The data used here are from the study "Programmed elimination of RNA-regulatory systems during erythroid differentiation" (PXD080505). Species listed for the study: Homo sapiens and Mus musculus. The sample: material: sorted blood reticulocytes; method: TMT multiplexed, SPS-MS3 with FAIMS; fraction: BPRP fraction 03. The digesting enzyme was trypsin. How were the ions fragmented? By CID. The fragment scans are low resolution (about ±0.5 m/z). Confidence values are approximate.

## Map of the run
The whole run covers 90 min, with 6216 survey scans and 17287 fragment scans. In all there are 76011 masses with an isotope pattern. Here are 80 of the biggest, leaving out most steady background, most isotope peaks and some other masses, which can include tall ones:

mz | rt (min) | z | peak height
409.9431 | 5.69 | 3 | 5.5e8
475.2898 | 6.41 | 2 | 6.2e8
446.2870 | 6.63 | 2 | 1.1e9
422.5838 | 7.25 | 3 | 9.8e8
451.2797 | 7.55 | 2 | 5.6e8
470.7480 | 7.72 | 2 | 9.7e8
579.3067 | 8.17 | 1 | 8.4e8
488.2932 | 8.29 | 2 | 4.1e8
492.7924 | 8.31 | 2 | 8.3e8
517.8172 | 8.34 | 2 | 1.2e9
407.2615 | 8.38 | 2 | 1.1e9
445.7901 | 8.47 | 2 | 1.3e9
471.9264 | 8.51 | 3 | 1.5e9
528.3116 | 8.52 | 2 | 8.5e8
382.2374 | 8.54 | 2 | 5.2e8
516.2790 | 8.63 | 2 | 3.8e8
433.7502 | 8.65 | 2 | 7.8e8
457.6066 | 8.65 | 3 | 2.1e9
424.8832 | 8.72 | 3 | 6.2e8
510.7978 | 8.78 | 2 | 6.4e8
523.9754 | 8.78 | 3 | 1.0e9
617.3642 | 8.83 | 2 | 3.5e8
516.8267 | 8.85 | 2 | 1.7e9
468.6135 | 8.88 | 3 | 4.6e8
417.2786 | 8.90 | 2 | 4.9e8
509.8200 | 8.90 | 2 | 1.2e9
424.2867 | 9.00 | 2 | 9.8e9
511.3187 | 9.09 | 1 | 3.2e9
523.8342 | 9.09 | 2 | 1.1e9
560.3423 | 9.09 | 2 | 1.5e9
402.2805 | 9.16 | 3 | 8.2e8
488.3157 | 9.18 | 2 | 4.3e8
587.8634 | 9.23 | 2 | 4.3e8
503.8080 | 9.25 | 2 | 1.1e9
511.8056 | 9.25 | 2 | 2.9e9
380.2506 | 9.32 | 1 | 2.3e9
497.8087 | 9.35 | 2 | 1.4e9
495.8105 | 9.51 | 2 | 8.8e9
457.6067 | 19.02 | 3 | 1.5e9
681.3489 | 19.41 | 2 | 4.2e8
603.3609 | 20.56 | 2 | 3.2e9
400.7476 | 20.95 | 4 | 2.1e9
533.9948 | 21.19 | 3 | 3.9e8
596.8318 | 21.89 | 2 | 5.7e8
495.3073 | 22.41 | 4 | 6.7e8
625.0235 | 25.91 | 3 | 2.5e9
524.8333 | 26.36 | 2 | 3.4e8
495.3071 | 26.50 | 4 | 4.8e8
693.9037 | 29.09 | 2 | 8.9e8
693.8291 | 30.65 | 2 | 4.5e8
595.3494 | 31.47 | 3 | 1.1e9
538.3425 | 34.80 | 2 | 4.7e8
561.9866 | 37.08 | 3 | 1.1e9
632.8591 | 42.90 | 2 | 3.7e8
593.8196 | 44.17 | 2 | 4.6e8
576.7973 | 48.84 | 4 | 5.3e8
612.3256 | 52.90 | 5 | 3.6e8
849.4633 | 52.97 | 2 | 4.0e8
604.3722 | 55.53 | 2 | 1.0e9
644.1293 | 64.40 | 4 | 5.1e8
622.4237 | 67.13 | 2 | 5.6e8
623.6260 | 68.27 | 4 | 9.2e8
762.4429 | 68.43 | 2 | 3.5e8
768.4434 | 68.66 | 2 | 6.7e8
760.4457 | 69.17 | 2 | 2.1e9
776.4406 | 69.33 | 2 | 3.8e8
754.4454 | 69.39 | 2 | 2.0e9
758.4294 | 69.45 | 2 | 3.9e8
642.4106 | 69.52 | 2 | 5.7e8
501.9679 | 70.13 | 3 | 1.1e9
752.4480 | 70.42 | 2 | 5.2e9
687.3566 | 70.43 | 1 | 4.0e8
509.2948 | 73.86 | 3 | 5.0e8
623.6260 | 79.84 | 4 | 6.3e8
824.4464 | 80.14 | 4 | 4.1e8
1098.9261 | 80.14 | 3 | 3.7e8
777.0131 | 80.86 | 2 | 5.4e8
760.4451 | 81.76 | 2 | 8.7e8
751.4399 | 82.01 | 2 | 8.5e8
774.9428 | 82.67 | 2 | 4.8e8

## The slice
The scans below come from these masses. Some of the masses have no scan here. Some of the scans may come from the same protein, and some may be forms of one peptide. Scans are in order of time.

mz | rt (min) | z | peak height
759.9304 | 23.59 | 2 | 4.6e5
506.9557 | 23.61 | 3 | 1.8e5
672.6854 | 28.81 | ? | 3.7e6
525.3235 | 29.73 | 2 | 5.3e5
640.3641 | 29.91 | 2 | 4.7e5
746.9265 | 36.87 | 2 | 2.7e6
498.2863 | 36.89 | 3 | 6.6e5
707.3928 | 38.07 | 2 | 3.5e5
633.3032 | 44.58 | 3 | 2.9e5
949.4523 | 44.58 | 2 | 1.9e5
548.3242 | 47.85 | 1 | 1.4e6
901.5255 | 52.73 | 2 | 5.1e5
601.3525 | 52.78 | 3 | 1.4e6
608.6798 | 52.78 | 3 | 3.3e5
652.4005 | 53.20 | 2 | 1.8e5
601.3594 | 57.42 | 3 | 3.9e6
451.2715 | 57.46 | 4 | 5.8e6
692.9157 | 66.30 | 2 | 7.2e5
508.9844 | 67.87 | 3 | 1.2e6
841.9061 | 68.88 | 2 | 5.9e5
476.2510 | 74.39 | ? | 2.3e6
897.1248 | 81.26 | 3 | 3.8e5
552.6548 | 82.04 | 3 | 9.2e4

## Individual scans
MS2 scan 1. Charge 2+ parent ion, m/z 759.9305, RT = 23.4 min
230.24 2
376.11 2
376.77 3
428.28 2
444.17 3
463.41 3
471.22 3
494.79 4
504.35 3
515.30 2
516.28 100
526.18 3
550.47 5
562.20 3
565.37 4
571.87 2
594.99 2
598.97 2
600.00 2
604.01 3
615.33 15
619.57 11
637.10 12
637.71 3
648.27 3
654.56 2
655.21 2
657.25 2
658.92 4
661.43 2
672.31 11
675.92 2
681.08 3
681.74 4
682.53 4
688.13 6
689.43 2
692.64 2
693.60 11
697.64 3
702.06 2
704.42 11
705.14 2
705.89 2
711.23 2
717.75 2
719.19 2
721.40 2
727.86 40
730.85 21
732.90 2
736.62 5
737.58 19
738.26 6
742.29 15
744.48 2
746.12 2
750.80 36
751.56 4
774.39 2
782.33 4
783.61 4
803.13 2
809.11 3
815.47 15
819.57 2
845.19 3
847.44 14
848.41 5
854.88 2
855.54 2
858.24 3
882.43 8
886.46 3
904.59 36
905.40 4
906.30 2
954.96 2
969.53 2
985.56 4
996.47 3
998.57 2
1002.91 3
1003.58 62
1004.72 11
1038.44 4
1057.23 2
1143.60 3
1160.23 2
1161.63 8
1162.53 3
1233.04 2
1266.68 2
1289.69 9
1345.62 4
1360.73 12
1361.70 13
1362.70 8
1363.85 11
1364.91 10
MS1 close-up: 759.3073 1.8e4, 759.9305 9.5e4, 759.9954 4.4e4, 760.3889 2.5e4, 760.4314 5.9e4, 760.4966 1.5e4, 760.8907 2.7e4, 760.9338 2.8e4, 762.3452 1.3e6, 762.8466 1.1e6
Rank 1: [TMT6plex]-GNDVGPLSSSK[TMT6plex]
P(correct): 99%
Lower-ranked matches: none close
Peak labels:
y2	463.41
b3	516.28
b4	615.33
b5	672.31
precursor-H2O 2+	750.80
y6	847.44
y6 iso1	848.41
b7	882.43
y7-H2O	886.46
y7	904.59
y7 iso1	905.40
b8	969.53
y8-H2O	985.56
y8	1003.58
y8 iso1	1004.72
b9-H2O	1038.44
b10	1143.60

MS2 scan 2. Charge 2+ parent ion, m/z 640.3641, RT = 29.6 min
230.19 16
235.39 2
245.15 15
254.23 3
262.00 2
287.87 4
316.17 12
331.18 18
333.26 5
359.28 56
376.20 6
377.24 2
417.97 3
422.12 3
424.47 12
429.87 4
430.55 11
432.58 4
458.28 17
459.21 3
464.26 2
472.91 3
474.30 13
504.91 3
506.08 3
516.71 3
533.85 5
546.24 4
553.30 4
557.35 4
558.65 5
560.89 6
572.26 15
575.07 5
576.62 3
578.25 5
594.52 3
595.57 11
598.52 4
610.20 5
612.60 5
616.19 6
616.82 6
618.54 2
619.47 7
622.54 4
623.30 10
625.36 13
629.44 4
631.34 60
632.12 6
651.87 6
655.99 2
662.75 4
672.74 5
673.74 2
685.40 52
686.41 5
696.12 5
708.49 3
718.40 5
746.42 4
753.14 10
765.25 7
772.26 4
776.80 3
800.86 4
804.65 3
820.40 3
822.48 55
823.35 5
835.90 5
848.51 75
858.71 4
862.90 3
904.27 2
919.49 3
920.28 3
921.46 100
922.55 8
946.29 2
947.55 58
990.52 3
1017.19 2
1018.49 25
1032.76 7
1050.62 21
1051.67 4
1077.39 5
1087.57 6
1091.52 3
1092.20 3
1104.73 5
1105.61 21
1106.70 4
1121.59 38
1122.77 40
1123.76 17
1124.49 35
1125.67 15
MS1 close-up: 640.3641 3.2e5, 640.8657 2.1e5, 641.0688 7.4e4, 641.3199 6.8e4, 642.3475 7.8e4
Rank 1: [TMT6plex]-EVGGLYVASR
P(correct): 99%
Lower-ranked matches: none close
Peak labels:
y2-NH3	245.15
y3-NH3	316.17
a1	331.18
y3	333.26
b1	359.28
b2	458.28
b2 iso1	459.21
b4	572.26
y5-NH3	578.25
precursor-H2O 2+	631.34
b5	685.40
b5 iso1	686.41
y6	708.49
y8	822.48
y8 iso1	823.35
b6	848.51
y9	921.46
y9 iso1	922.55
b7	947.55
b8	1018.49
b9-H2O	1087.57
b9	1105.61
b9 iso1	1106.70

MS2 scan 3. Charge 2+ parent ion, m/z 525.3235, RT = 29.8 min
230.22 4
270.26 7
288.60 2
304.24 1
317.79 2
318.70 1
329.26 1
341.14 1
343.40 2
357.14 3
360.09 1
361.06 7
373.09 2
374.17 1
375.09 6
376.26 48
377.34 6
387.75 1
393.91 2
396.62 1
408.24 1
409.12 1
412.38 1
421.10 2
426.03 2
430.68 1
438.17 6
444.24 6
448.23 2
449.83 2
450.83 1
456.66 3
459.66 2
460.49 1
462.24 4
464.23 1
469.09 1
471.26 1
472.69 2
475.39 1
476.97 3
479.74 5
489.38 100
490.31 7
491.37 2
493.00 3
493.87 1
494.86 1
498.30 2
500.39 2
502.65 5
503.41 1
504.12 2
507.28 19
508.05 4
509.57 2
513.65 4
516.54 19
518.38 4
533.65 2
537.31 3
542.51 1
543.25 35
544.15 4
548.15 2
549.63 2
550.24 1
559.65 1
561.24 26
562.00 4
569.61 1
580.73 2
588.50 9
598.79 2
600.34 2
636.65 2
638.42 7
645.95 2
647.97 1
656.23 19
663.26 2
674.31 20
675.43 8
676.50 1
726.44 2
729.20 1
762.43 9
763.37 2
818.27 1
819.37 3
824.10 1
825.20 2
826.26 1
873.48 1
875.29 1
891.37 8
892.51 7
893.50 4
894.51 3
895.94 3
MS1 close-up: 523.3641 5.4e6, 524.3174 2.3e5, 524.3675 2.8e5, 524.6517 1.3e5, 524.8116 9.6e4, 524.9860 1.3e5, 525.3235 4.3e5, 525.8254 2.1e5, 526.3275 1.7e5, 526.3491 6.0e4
Rank 1: SSISSVLK[TMT6plex]
P(correct): 99%
Lower-ranked matches: none close
Peak labels:
b4-H2O	357.14
b4	375.09
y1	376.26
y1 iso1	377.34
b5-H2O	444.24
b5	462.24
y2	489.38
y2 iso1	490.31
precursor-H2O 2+	516.54
b6-H2O	543.25
b6-H2O iso1	544.15
b6	561.24
y3	588.50
b7-H2O	656.23
b7	674.31
y5	762.43
y5 iso1	763.37

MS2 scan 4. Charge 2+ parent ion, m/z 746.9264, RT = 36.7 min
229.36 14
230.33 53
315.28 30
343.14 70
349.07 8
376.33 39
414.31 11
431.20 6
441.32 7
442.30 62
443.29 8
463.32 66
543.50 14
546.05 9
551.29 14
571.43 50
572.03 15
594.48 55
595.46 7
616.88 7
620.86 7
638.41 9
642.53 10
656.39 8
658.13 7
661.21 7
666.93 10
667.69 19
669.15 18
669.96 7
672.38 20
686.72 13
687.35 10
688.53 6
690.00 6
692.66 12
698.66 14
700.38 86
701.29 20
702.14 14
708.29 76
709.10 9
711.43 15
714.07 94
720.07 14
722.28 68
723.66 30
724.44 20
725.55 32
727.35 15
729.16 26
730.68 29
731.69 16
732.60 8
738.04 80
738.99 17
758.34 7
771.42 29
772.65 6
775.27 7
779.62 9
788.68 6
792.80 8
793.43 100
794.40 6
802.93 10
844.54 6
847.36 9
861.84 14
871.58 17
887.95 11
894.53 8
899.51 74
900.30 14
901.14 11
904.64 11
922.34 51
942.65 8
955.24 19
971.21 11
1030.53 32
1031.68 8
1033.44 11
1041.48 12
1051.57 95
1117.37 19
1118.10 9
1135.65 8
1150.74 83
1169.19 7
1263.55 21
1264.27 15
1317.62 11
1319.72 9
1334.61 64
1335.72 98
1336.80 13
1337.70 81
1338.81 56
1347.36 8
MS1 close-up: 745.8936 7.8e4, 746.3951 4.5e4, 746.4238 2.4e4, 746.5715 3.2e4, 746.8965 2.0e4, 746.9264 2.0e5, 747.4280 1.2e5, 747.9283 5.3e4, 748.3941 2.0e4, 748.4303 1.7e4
Rank 1: [TMT6plex]-LVEEAQMSK[TMT6plex]
P(correct): 99%
Lower-ranked matches: none close
Peak labels:
a1	315.28
b1	343.14
y1	376.33
a2	414.31
b2	442.30
b2 iso1	443.29
y2	463.32
a3	543.50
b3	571.43
y3	594.48
y3 iso1	595.46
b4	700.38
b4 iso1	701.29
y4	722.28
precursor-H2O 2+	738.04
b5	771.42
y5-H2O	775.27
y5	793.43
y5 iso1	794.40
b6	899.51
y6	922.34
b7	1030.53
b7 iso1	1031.68
y7-H2O	1033.44
y7	1051.57
y8	1150.74

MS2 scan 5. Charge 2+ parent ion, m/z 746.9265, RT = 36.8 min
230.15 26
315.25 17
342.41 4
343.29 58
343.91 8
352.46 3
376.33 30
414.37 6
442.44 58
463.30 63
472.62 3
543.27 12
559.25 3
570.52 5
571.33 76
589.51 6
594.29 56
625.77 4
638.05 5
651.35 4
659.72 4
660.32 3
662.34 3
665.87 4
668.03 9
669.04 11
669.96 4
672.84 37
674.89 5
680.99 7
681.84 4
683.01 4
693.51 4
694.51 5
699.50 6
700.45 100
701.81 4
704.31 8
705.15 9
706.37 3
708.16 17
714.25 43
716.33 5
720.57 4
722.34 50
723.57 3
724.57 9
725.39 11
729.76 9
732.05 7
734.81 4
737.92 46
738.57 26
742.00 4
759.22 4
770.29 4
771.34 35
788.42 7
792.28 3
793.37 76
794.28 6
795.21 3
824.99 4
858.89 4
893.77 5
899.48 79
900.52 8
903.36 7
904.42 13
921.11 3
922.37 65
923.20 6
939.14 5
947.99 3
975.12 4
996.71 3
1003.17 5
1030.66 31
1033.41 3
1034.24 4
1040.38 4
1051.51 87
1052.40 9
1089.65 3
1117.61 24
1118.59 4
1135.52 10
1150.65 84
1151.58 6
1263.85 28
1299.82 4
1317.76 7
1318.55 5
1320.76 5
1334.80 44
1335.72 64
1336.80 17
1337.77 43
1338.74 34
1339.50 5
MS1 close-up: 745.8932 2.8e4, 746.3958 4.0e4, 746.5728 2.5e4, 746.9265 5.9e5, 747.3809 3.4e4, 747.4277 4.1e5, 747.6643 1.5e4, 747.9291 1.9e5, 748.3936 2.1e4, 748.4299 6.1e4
The same precursor as scan 4 and at about the same time. The peaks in common include that scan's y1, y2, y3, y4, y5, y6, y7 and y8.
Rank 1: [TMT6plex]-LVEEAQMSK[TMT6plex]
P(correct): 99%
Lower-ranked matches: none close
Peak labels:
a1	315.25
b1	343.29
y1	376.33
a2	414.37
b2	442.44
y2	463.30
a3	543.27
b3	571.33
y3	594.29
b4	700.45
y4-H2O	704.31
y4	722.34
precursor-H2O 2+	737.92
b5	771.34
y5	793.37
y5 iso1	794.28
b6	899.48
b6 iso1	900.52
y6-H2O	904.42
y6	922.37
y6 iso1	923.20
b7	1030.66
y7-H2O	1033.41
y7	1051.51
y7 iso1	1052.40
b8	1117.61
b8 iso1	1118.59
y8	1150.65
y8 iso1	1151.58

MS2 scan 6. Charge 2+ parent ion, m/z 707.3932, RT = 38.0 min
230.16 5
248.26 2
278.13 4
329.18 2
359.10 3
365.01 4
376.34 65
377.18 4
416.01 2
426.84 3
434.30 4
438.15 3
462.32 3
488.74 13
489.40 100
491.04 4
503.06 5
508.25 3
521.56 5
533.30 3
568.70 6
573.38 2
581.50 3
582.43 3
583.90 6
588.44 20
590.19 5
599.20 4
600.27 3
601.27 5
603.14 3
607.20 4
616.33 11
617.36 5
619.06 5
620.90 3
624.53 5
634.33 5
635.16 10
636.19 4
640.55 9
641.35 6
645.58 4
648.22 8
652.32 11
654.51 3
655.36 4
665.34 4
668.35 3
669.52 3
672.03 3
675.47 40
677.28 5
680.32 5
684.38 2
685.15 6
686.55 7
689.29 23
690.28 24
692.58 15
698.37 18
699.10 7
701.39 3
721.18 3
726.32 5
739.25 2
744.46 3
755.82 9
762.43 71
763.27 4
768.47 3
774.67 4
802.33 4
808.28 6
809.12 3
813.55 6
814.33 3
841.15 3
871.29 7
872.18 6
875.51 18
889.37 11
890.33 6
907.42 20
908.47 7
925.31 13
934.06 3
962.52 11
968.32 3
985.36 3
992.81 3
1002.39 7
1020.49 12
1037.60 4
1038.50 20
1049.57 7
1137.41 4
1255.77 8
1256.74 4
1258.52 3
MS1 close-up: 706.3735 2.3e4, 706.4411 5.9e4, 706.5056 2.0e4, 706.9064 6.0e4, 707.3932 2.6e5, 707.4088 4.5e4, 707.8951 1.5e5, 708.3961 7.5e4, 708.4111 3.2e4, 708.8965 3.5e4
Against scan 3, this peptide measures about 364.14 Da heavier. Shared peaks include that scan's y1, y2, y3 and y5. Shifted by that mass: that scan's b4 to 739.25 (b7 here), b6 to 925.31 (b9 here), b7 to 1038.50 (b10 here).
Rank 1: YNSSSISSVLK[TMT6plex]
P(correct): 99%
Lower-ranked matches: none close
Peak labels:
b2	278.13
b3	365.01
y1	376.34
y1 iso1	377.18
b4-H2O	434.30
y2	489.40
y3	588.44
b6-H2O	634.33
b6-NH3	635.16
b6-NH3 iso1	636.19
b6	652.32
y4	675.47
precursor-H2O 2+	698.37
b7	739.25
y5-H2O	744.46
y5	762.43
y5 iso1	763.27
b8-H2O	808.28
b8-H2O iso1	809.12
y6	875.51
b9-H2O	907.42
b9	925.31
y7	962.52
b10-H2O	1020.49
b10	1038.50
y8	1049.57

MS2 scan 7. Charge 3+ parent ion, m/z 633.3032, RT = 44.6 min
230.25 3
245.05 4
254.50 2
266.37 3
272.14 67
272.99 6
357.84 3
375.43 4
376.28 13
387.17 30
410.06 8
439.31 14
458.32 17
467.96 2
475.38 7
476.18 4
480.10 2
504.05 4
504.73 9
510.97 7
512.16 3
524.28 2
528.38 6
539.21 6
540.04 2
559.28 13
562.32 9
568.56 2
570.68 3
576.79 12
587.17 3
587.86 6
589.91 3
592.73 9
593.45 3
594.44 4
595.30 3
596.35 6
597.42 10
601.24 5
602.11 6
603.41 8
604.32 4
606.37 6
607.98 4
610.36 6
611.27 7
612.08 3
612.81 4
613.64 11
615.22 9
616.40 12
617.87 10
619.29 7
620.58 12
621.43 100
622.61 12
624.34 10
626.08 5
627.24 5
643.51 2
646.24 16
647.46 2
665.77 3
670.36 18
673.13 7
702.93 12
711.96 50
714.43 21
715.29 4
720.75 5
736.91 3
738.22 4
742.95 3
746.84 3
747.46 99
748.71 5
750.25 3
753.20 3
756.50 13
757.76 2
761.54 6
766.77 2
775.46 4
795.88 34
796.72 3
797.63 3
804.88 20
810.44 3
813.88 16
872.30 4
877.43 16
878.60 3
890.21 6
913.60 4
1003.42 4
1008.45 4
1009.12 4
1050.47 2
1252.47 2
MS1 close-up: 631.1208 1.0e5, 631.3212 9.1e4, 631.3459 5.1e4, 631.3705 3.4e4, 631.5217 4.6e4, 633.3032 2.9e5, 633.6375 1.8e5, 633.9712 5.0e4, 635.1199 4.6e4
Rank 1: [TMT6plex]-VQAWYMDESTADPR
P(correct): 99%
Lower-ranked matches: none close
Peak labels:
y2	272.14
y3	387.17
b2-H2O	439.31
y4	458.32
b6 2+	504.73
b3	528.38
y5	559.28
b7 2+	562.32
y10 2+	592.73
b8-H2O 2+	617.87
y6	646.24
b9 2+	670.36
b10-H2O 2+	711.96
b4	714.43
b4 iso1	715.29
b11-H2O 2+	747.46
b11 2+	756.50
b12-H2O 2+	804.88
b12 2+	813.88
b5	877.43
b5 iso1	878.60
b6	1008.45
b8	1252.47

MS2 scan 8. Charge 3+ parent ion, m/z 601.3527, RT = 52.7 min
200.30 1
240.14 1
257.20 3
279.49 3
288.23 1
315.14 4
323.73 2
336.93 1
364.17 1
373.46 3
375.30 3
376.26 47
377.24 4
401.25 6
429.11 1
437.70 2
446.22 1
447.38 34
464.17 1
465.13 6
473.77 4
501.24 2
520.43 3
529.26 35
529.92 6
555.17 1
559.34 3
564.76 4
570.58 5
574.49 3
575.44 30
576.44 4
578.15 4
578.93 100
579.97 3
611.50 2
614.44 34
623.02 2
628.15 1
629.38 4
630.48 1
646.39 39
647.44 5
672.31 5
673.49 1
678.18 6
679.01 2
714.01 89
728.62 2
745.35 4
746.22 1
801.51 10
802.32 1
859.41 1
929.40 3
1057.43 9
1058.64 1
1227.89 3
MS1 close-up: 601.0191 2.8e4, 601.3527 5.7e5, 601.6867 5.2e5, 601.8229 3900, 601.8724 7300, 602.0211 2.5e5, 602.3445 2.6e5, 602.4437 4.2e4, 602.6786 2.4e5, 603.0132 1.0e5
Rank 1: [TMT6plex]-VTELEQQVAQAK[TMT6plex]
P(correct): 99%
Lower-ranked matches: none close
Peak labels:
y5 2+	373.46
y1	376.26
y1 iso1	377.24
y2	447.38
b7-H2O 2+	520.43
b7 2+	529.26
b3	559.34
y3	575.44
y3 iso1	576.44
b8 2+	578.93
b9 2+	614.44
y4-NH3	629.38
y4-NH3 iso1	630.48
y4	646.39
y4 iso1	647.44
b4	672.31
b4 iso1	673.49
b11 2+	714.01
y5	745.35
y5 iso1	746.22
b5	801.51
b5 iso1	802.32
b6	929.40
b7	1057.43

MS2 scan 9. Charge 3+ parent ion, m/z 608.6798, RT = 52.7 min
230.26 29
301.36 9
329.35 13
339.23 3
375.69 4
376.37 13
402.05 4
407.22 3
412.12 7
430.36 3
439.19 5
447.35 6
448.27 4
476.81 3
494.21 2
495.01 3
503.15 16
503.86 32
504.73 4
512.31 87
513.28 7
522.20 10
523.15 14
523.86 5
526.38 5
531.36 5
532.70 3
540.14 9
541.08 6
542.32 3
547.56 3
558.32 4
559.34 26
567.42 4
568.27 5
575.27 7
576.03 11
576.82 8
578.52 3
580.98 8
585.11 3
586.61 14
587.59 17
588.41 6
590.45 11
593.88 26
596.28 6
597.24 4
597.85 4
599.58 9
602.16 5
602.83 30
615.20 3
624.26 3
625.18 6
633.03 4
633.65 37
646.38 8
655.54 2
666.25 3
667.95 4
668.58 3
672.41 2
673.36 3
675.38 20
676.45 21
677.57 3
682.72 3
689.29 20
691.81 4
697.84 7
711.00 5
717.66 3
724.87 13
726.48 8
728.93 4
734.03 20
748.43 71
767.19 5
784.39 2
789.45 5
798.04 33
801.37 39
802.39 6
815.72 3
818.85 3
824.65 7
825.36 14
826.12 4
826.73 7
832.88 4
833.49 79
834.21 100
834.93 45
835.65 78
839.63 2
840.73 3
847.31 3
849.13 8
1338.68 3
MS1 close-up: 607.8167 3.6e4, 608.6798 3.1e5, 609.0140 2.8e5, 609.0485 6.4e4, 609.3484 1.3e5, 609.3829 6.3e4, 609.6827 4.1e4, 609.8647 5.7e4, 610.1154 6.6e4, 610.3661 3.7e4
Rank 1: unassigned

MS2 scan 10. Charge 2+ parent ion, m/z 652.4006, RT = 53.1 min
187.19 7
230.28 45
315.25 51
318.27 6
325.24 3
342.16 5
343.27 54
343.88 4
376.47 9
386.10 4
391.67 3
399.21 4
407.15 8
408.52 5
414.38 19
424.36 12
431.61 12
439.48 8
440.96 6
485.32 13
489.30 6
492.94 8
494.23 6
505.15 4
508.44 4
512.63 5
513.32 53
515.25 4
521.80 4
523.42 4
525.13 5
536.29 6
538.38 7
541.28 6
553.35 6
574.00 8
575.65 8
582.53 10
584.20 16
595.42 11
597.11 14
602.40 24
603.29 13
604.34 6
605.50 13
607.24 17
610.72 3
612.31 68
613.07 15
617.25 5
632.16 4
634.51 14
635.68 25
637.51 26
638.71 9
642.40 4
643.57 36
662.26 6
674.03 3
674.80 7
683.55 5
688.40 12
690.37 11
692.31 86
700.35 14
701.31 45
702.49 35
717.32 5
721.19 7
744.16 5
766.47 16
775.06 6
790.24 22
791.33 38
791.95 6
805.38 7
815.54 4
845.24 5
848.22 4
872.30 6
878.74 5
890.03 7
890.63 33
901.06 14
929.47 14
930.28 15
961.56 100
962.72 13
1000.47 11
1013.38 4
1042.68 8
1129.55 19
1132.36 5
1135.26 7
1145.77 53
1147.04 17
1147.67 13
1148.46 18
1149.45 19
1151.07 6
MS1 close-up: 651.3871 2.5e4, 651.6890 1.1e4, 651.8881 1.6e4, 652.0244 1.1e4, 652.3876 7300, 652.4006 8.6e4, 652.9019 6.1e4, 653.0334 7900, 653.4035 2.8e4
Rank 1: [TMT6plex]-IAVVPGYISR
P(correct): 99%
Lower-ranked matches: none close
Peak labels:
a1	315.25
b1	343.27
b2	414.38
a3	485.32
b3	513.32
y4	538.38
y5	595.42
b4	612.31
precursor-H2O 2+	643.57
y6	692.31
b6	766.47
y7	791.33
y8	890.63
b7	929.47
y9	961.56
y9 iso1	962.72
b8	1042.68
b9	1129.55

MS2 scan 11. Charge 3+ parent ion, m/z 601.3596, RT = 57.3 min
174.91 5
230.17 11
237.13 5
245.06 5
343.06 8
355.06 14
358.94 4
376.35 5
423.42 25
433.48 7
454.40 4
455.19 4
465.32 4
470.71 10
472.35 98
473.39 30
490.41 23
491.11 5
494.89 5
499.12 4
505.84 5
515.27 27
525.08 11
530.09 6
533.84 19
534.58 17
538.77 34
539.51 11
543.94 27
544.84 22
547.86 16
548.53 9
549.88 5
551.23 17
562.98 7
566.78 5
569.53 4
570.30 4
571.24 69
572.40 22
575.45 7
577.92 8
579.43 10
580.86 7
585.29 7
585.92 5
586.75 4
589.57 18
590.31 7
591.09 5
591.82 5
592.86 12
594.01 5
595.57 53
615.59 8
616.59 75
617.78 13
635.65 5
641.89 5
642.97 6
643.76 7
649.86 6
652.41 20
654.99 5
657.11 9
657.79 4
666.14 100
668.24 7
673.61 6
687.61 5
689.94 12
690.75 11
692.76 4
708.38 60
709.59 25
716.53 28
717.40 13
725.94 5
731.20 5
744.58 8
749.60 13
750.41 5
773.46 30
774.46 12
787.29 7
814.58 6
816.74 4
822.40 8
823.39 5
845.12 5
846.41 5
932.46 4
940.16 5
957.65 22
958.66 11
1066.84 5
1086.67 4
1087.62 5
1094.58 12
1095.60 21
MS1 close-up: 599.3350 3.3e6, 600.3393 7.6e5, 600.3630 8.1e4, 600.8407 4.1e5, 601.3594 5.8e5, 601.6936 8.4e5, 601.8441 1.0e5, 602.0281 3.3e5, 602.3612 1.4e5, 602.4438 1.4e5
Rank 1: [TMT6plex]-IFILGPSHHVPLSR
P(correct): 99%
Lower-ranked matches: none close
Peak labels:
y7 2+	423.42
y4	472.35
y4 iso1	473.39
b2	490.41
y9 2+	515.27
b8-H2O 2+	538.77
y10 2+	543.94
b8 2+	547.86
y5	571.24
y5 iso1	572.40
a3	575.45
precursor-H2O 3+	595.57
b9 2+	616.59
y12 2+ or b10-H2O 2+	657.11
b10 2+	666.14
y6	708.38
b4	716.53
b4 iso1	717.40
b5	773.46
b5 iso1	774.46
b13 2+	814.58
y8	932.46
b7	957.65
b7 iso1	958.66
y10	1086.67
b8	1094.58

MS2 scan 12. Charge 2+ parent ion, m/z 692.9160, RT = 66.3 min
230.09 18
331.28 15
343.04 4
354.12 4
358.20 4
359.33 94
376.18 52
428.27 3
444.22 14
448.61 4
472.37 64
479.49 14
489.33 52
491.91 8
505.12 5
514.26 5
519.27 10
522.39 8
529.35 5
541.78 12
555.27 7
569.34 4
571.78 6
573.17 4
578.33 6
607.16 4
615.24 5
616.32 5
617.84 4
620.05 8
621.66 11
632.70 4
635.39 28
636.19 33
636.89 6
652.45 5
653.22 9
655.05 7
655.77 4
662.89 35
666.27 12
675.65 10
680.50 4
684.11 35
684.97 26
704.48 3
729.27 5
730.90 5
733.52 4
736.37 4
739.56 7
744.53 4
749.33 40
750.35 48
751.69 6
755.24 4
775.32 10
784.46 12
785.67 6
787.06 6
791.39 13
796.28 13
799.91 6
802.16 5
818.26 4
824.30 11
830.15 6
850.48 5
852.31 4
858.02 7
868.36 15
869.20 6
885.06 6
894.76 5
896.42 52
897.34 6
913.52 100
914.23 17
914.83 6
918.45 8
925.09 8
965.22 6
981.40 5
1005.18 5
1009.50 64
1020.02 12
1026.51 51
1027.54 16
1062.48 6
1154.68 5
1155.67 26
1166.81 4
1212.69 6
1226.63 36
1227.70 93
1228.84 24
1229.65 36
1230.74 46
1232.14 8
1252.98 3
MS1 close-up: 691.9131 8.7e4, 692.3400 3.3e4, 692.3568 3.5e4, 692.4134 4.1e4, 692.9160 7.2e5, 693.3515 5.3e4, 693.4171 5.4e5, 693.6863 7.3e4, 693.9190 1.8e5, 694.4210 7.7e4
Rank 1: [TMT6plex]-EIYNFLK[TMT6plex]
P(correct): 98%
Lower-ranked matches: none close
Peak labels:
a1	331.28
y1-H2O	358.20
b1	359.33
y1	376.18
a2	444.22
b2	472.37
y2	489.33
b3	635.39
y3	636.19
precursor-H2O 2+	684.11
b4	749.33
y4	750.35
a5	868.36
b5	896.42
b5 iso1	897.34
y5	913.52
b6	1009.50
y6	1026.51
y6 iso1	1027.54

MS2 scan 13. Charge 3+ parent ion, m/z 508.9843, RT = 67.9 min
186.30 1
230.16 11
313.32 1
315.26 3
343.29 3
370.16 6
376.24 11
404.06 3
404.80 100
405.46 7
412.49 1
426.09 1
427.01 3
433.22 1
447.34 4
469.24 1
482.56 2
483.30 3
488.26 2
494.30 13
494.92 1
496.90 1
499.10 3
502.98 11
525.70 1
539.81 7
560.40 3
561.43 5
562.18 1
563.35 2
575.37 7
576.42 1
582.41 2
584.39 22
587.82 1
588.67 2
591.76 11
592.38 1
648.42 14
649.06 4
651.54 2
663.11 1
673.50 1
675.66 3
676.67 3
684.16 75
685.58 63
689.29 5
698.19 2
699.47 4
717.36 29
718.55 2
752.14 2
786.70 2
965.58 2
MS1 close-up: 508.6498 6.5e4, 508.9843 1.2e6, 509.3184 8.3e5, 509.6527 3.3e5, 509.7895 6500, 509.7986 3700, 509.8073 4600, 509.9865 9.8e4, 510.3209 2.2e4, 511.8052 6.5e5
Rank 1: [TMT6plex]-LGTSELLLAK[TMT6plex] with a sodium ion in place of a proton (+21.982 Da); the site is not settled
P(correct): 40%
Lower-ranked matches: none close
Peak labels:
a1	315.26
b1	343.29
b5 2+	370.16
y1	376.24
b6 2+	427.01
y2	447.34
precursor-H2O 3+	502.98
b8 2+	539.81
y3	560.40
b9 2+	575.37
y9 2+	591.76
y5	786.70
b7	965.58

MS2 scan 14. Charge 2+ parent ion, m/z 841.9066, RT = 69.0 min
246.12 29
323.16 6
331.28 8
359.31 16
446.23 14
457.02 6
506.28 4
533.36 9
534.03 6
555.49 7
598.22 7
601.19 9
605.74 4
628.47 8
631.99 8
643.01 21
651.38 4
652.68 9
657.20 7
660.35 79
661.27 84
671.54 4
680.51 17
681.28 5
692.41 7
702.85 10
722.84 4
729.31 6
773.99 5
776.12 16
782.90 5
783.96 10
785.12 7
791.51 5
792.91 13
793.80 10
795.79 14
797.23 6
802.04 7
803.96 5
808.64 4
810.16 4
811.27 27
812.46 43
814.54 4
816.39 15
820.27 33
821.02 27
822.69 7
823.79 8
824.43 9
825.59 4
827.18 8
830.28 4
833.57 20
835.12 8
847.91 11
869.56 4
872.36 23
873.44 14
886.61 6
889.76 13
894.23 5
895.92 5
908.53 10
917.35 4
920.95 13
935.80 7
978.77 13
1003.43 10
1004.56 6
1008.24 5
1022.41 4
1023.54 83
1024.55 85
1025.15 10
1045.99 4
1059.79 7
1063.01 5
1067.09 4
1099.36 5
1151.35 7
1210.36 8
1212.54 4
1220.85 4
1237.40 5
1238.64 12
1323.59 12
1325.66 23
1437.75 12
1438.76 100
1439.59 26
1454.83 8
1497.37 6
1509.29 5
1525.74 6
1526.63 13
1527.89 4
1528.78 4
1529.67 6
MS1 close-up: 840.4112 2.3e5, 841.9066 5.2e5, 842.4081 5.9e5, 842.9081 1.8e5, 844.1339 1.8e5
Rank 1: [TMT6plex]-ESSFMPDWLDAR
P(correct): 98%
Lower-ranked matches: none close
Peak labels:
y2	246.12
a1	331.28
b1	359.31
b2	446.23
b3	533.36
y5	660.35
b4	680.51
b5	811.27
y7	872.36
y7 iso1	873.44
b6	908.53
y8	1003.43
y8 iso1	1004.56
b7	1023.54
b10	1437.75

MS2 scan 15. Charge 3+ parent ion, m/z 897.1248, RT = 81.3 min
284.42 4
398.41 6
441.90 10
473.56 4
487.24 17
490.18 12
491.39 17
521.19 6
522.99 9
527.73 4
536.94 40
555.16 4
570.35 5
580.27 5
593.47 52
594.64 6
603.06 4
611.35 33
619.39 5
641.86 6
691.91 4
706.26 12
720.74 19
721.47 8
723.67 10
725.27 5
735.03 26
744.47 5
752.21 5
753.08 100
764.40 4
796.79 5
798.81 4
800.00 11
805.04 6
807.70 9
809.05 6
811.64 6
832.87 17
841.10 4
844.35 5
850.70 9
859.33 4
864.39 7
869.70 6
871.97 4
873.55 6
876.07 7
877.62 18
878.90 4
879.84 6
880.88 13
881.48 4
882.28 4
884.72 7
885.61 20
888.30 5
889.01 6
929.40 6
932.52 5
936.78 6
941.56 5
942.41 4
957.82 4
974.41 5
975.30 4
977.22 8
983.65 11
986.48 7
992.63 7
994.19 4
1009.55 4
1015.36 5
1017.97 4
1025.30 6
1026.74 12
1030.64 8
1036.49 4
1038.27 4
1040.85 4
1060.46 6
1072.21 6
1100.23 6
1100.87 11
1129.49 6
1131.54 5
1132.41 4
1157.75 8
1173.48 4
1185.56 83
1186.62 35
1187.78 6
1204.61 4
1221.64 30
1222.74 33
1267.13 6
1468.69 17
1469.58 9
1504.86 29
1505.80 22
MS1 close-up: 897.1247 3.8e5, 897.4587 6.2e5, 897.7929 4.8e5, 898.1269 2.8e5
Rank 1: [TMT6plex]-LDHSMC[Carbamidomethyl]VIPWPVMSTSENK[TMT6plex]
P(correct): 99%
Lower-ranked matches: none close
Peak labels:
b6 2+	487.24
y2	490.18
b7 2+	536.94
b8 2+	593.47
y9 2+	611.35
y3	619.39
b9 2+	641.86
y4	706.26
b10 2+	735.03
y11 2+	753.08
y5	807.70
b12 2+	832.87
b15-H2O 2+	983.65
b15 2+	992.63
b17 2+	1100.87
b18 2+	1157.75
b8	1185.56
b8 iso1	1186.62
y9	1221.64
b10	1468.69
b10 iso1	1469.58
y11	1504.86
y11 iso1	1505.80

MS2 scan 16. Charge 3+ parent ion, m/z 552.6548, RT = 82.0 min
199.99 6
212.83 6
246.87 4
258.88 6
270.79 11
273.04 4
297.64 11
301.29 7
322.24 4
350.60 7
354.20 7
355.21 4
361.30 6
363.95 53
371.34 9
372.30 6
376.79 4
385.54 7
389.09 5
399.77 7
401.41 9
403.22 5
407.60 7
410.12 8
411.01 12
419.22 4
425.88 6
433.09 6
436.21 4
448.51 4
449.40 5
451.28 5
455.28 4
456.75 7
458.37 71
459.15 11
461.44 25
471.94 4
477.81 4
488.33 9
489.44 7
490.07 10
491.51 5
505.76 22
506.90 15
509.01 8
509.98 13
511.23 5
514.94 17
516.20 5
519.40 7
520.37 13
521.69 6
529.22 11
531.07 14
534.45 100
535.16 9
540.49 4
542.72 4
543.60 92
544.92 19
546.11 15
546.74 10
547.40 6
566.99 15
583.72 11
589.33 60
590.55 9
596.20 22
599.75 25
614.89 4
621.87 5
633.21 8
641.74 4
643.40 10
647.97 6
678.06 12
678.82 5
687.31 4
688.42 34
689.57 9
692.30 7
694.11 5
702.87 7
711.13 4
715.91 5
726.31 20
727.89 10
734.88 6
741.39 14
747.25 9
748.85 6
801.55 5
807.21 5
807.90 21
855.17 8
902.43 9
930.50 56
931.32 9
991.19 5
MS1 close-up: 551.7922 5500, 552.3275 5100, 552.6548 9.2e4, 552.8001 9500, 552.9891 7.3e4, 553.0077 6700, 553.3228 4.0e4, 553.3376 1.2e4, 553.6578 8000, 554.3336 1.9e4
Rank 1: [TMT6plex]-LFVVLEHMSPVR
P(correct): 99%
Lower-ranked matches: none close
Peak labels:
y3-NH3	354.20
y6 2+	363.95
y3	371.34
y4	458.37
b7 2+ or y9 2+	534.45
precursor-H2O 3+	546.74
y10 2+	583.72
b3 or y5	589.33
b8 2+	599.75
b9 2+	643.40
b4	688.42
b4 iso1	689.57
y6	726.31
b11 2+	741.39
b5	801.55
b6	930.50
b6 iso1	931.32

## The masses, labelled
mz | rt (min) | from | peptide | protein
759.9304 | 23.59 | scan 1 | [TMT6plex]-GNDVGPLSSSK[TMT6plex] | Asap1
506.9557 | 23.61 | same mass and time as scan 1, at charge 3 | [TMT6plex]-GNDVGPLSSSK[TMT6plex] | Asap1
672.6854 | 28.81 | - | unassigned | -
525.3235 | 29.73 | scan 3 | SSISSVLK[TMT6plex] | Fxr2 (or a close relative)
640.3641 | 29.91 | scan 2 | [TMT6plex]-EVGGLYVASR | Asap1
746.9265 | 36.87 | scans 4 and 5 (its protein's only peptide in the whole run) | [TMT6plex]-LVEEAQMSK[TMT6plex] | Atp7b (rests on one peptide)
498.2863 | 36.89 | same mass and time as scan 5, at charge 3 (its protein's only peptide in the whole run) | [TMT6plex]-LVEEAQMSK[TMT6plex] | Atp7b (rests on one peptide)
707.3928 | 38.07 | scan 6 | YNSSSISSVLK[TMT6plex] | Fxr2
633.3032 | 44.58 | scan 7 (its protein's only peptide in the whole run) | [TMT6plex]-VQAWYMDESTADPR | Adi1 (rests on one peptide)
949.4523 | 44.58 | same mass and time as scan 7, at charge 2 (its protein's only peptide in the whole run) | [TMT6plex]-VQAWYMDESTADPR | Adi1 (rests on one peptide)
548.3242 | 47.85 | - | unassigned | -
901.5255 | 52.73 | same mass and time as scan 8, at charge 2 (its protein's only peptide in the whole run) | [TMT6plex]-VTELEQQVAQAK[TMT6plex] | Sh3bp5l (rests on one peptide)
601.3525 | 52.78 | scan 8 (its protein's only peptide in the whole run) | [TMT6plex]-VTELEQQVAQAK[TMT6plex] | Sh3bp5l (rests on one peptide)
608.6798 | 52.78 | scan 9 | unassigned | -
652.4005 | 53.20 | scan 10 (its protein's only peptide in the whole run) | [TMT6plex]-IAVVPGYISR | Stt3a (rests on one peptide)
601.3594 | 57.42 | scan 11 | [TMT6plex]-IFILGPSHHVPLSR | Memo1
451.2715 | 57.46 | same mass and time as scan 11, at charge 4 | [TMT6plex]-IFILGPSHHVPLSR | Memo1
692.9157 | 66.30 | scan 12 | [TMT6plex]-EIYNFLK[TMT6plex] | Osbpl1a
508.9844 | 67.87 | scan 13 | [TMT6plex]-LGTSELLLAK[TMT6plex] plus a sodium ion in place of a proton (+21.982 Da), site not determined (only a guess) | Asap1 (or a close relative), if the peptide is right
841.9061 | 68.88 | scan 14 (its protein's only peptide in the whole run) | [TMT6plex]-ESSFMPDWLDAR | Tarbp1 (rests on one peptide)
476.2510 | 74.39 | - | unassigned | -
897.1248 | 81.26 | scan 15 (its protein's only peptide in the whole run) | [TMT6plex]-LDHSMC[Carbamidomethyl]VIPWPVMSTSENK[TMT6plex] | Rabepk (rests on one peptide)
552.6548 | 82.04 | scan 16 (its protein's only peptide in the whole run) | [TMT6plex]-LFVVLEHMSPVR | Wrap73 (rests on one peptide)

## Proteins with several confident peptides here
- Scans 1 and 2: 2 peptides of Arf-GAP with SH3 domain, ANK repeat and PH domain-containing protein 1 (Asap1, Q9QWY8). These scans cover residues 303-312 and 873-883 of its 1147 residues. Scan 13 may belong here too.
- Scans 3 and 6: 2 peptides of FMR1 autosomal homolog 2 (Fxr2, A0A991EKZ2). These scans cover residues 579-589 of its 749 residues. 1 of the peptides could also come from a close relative.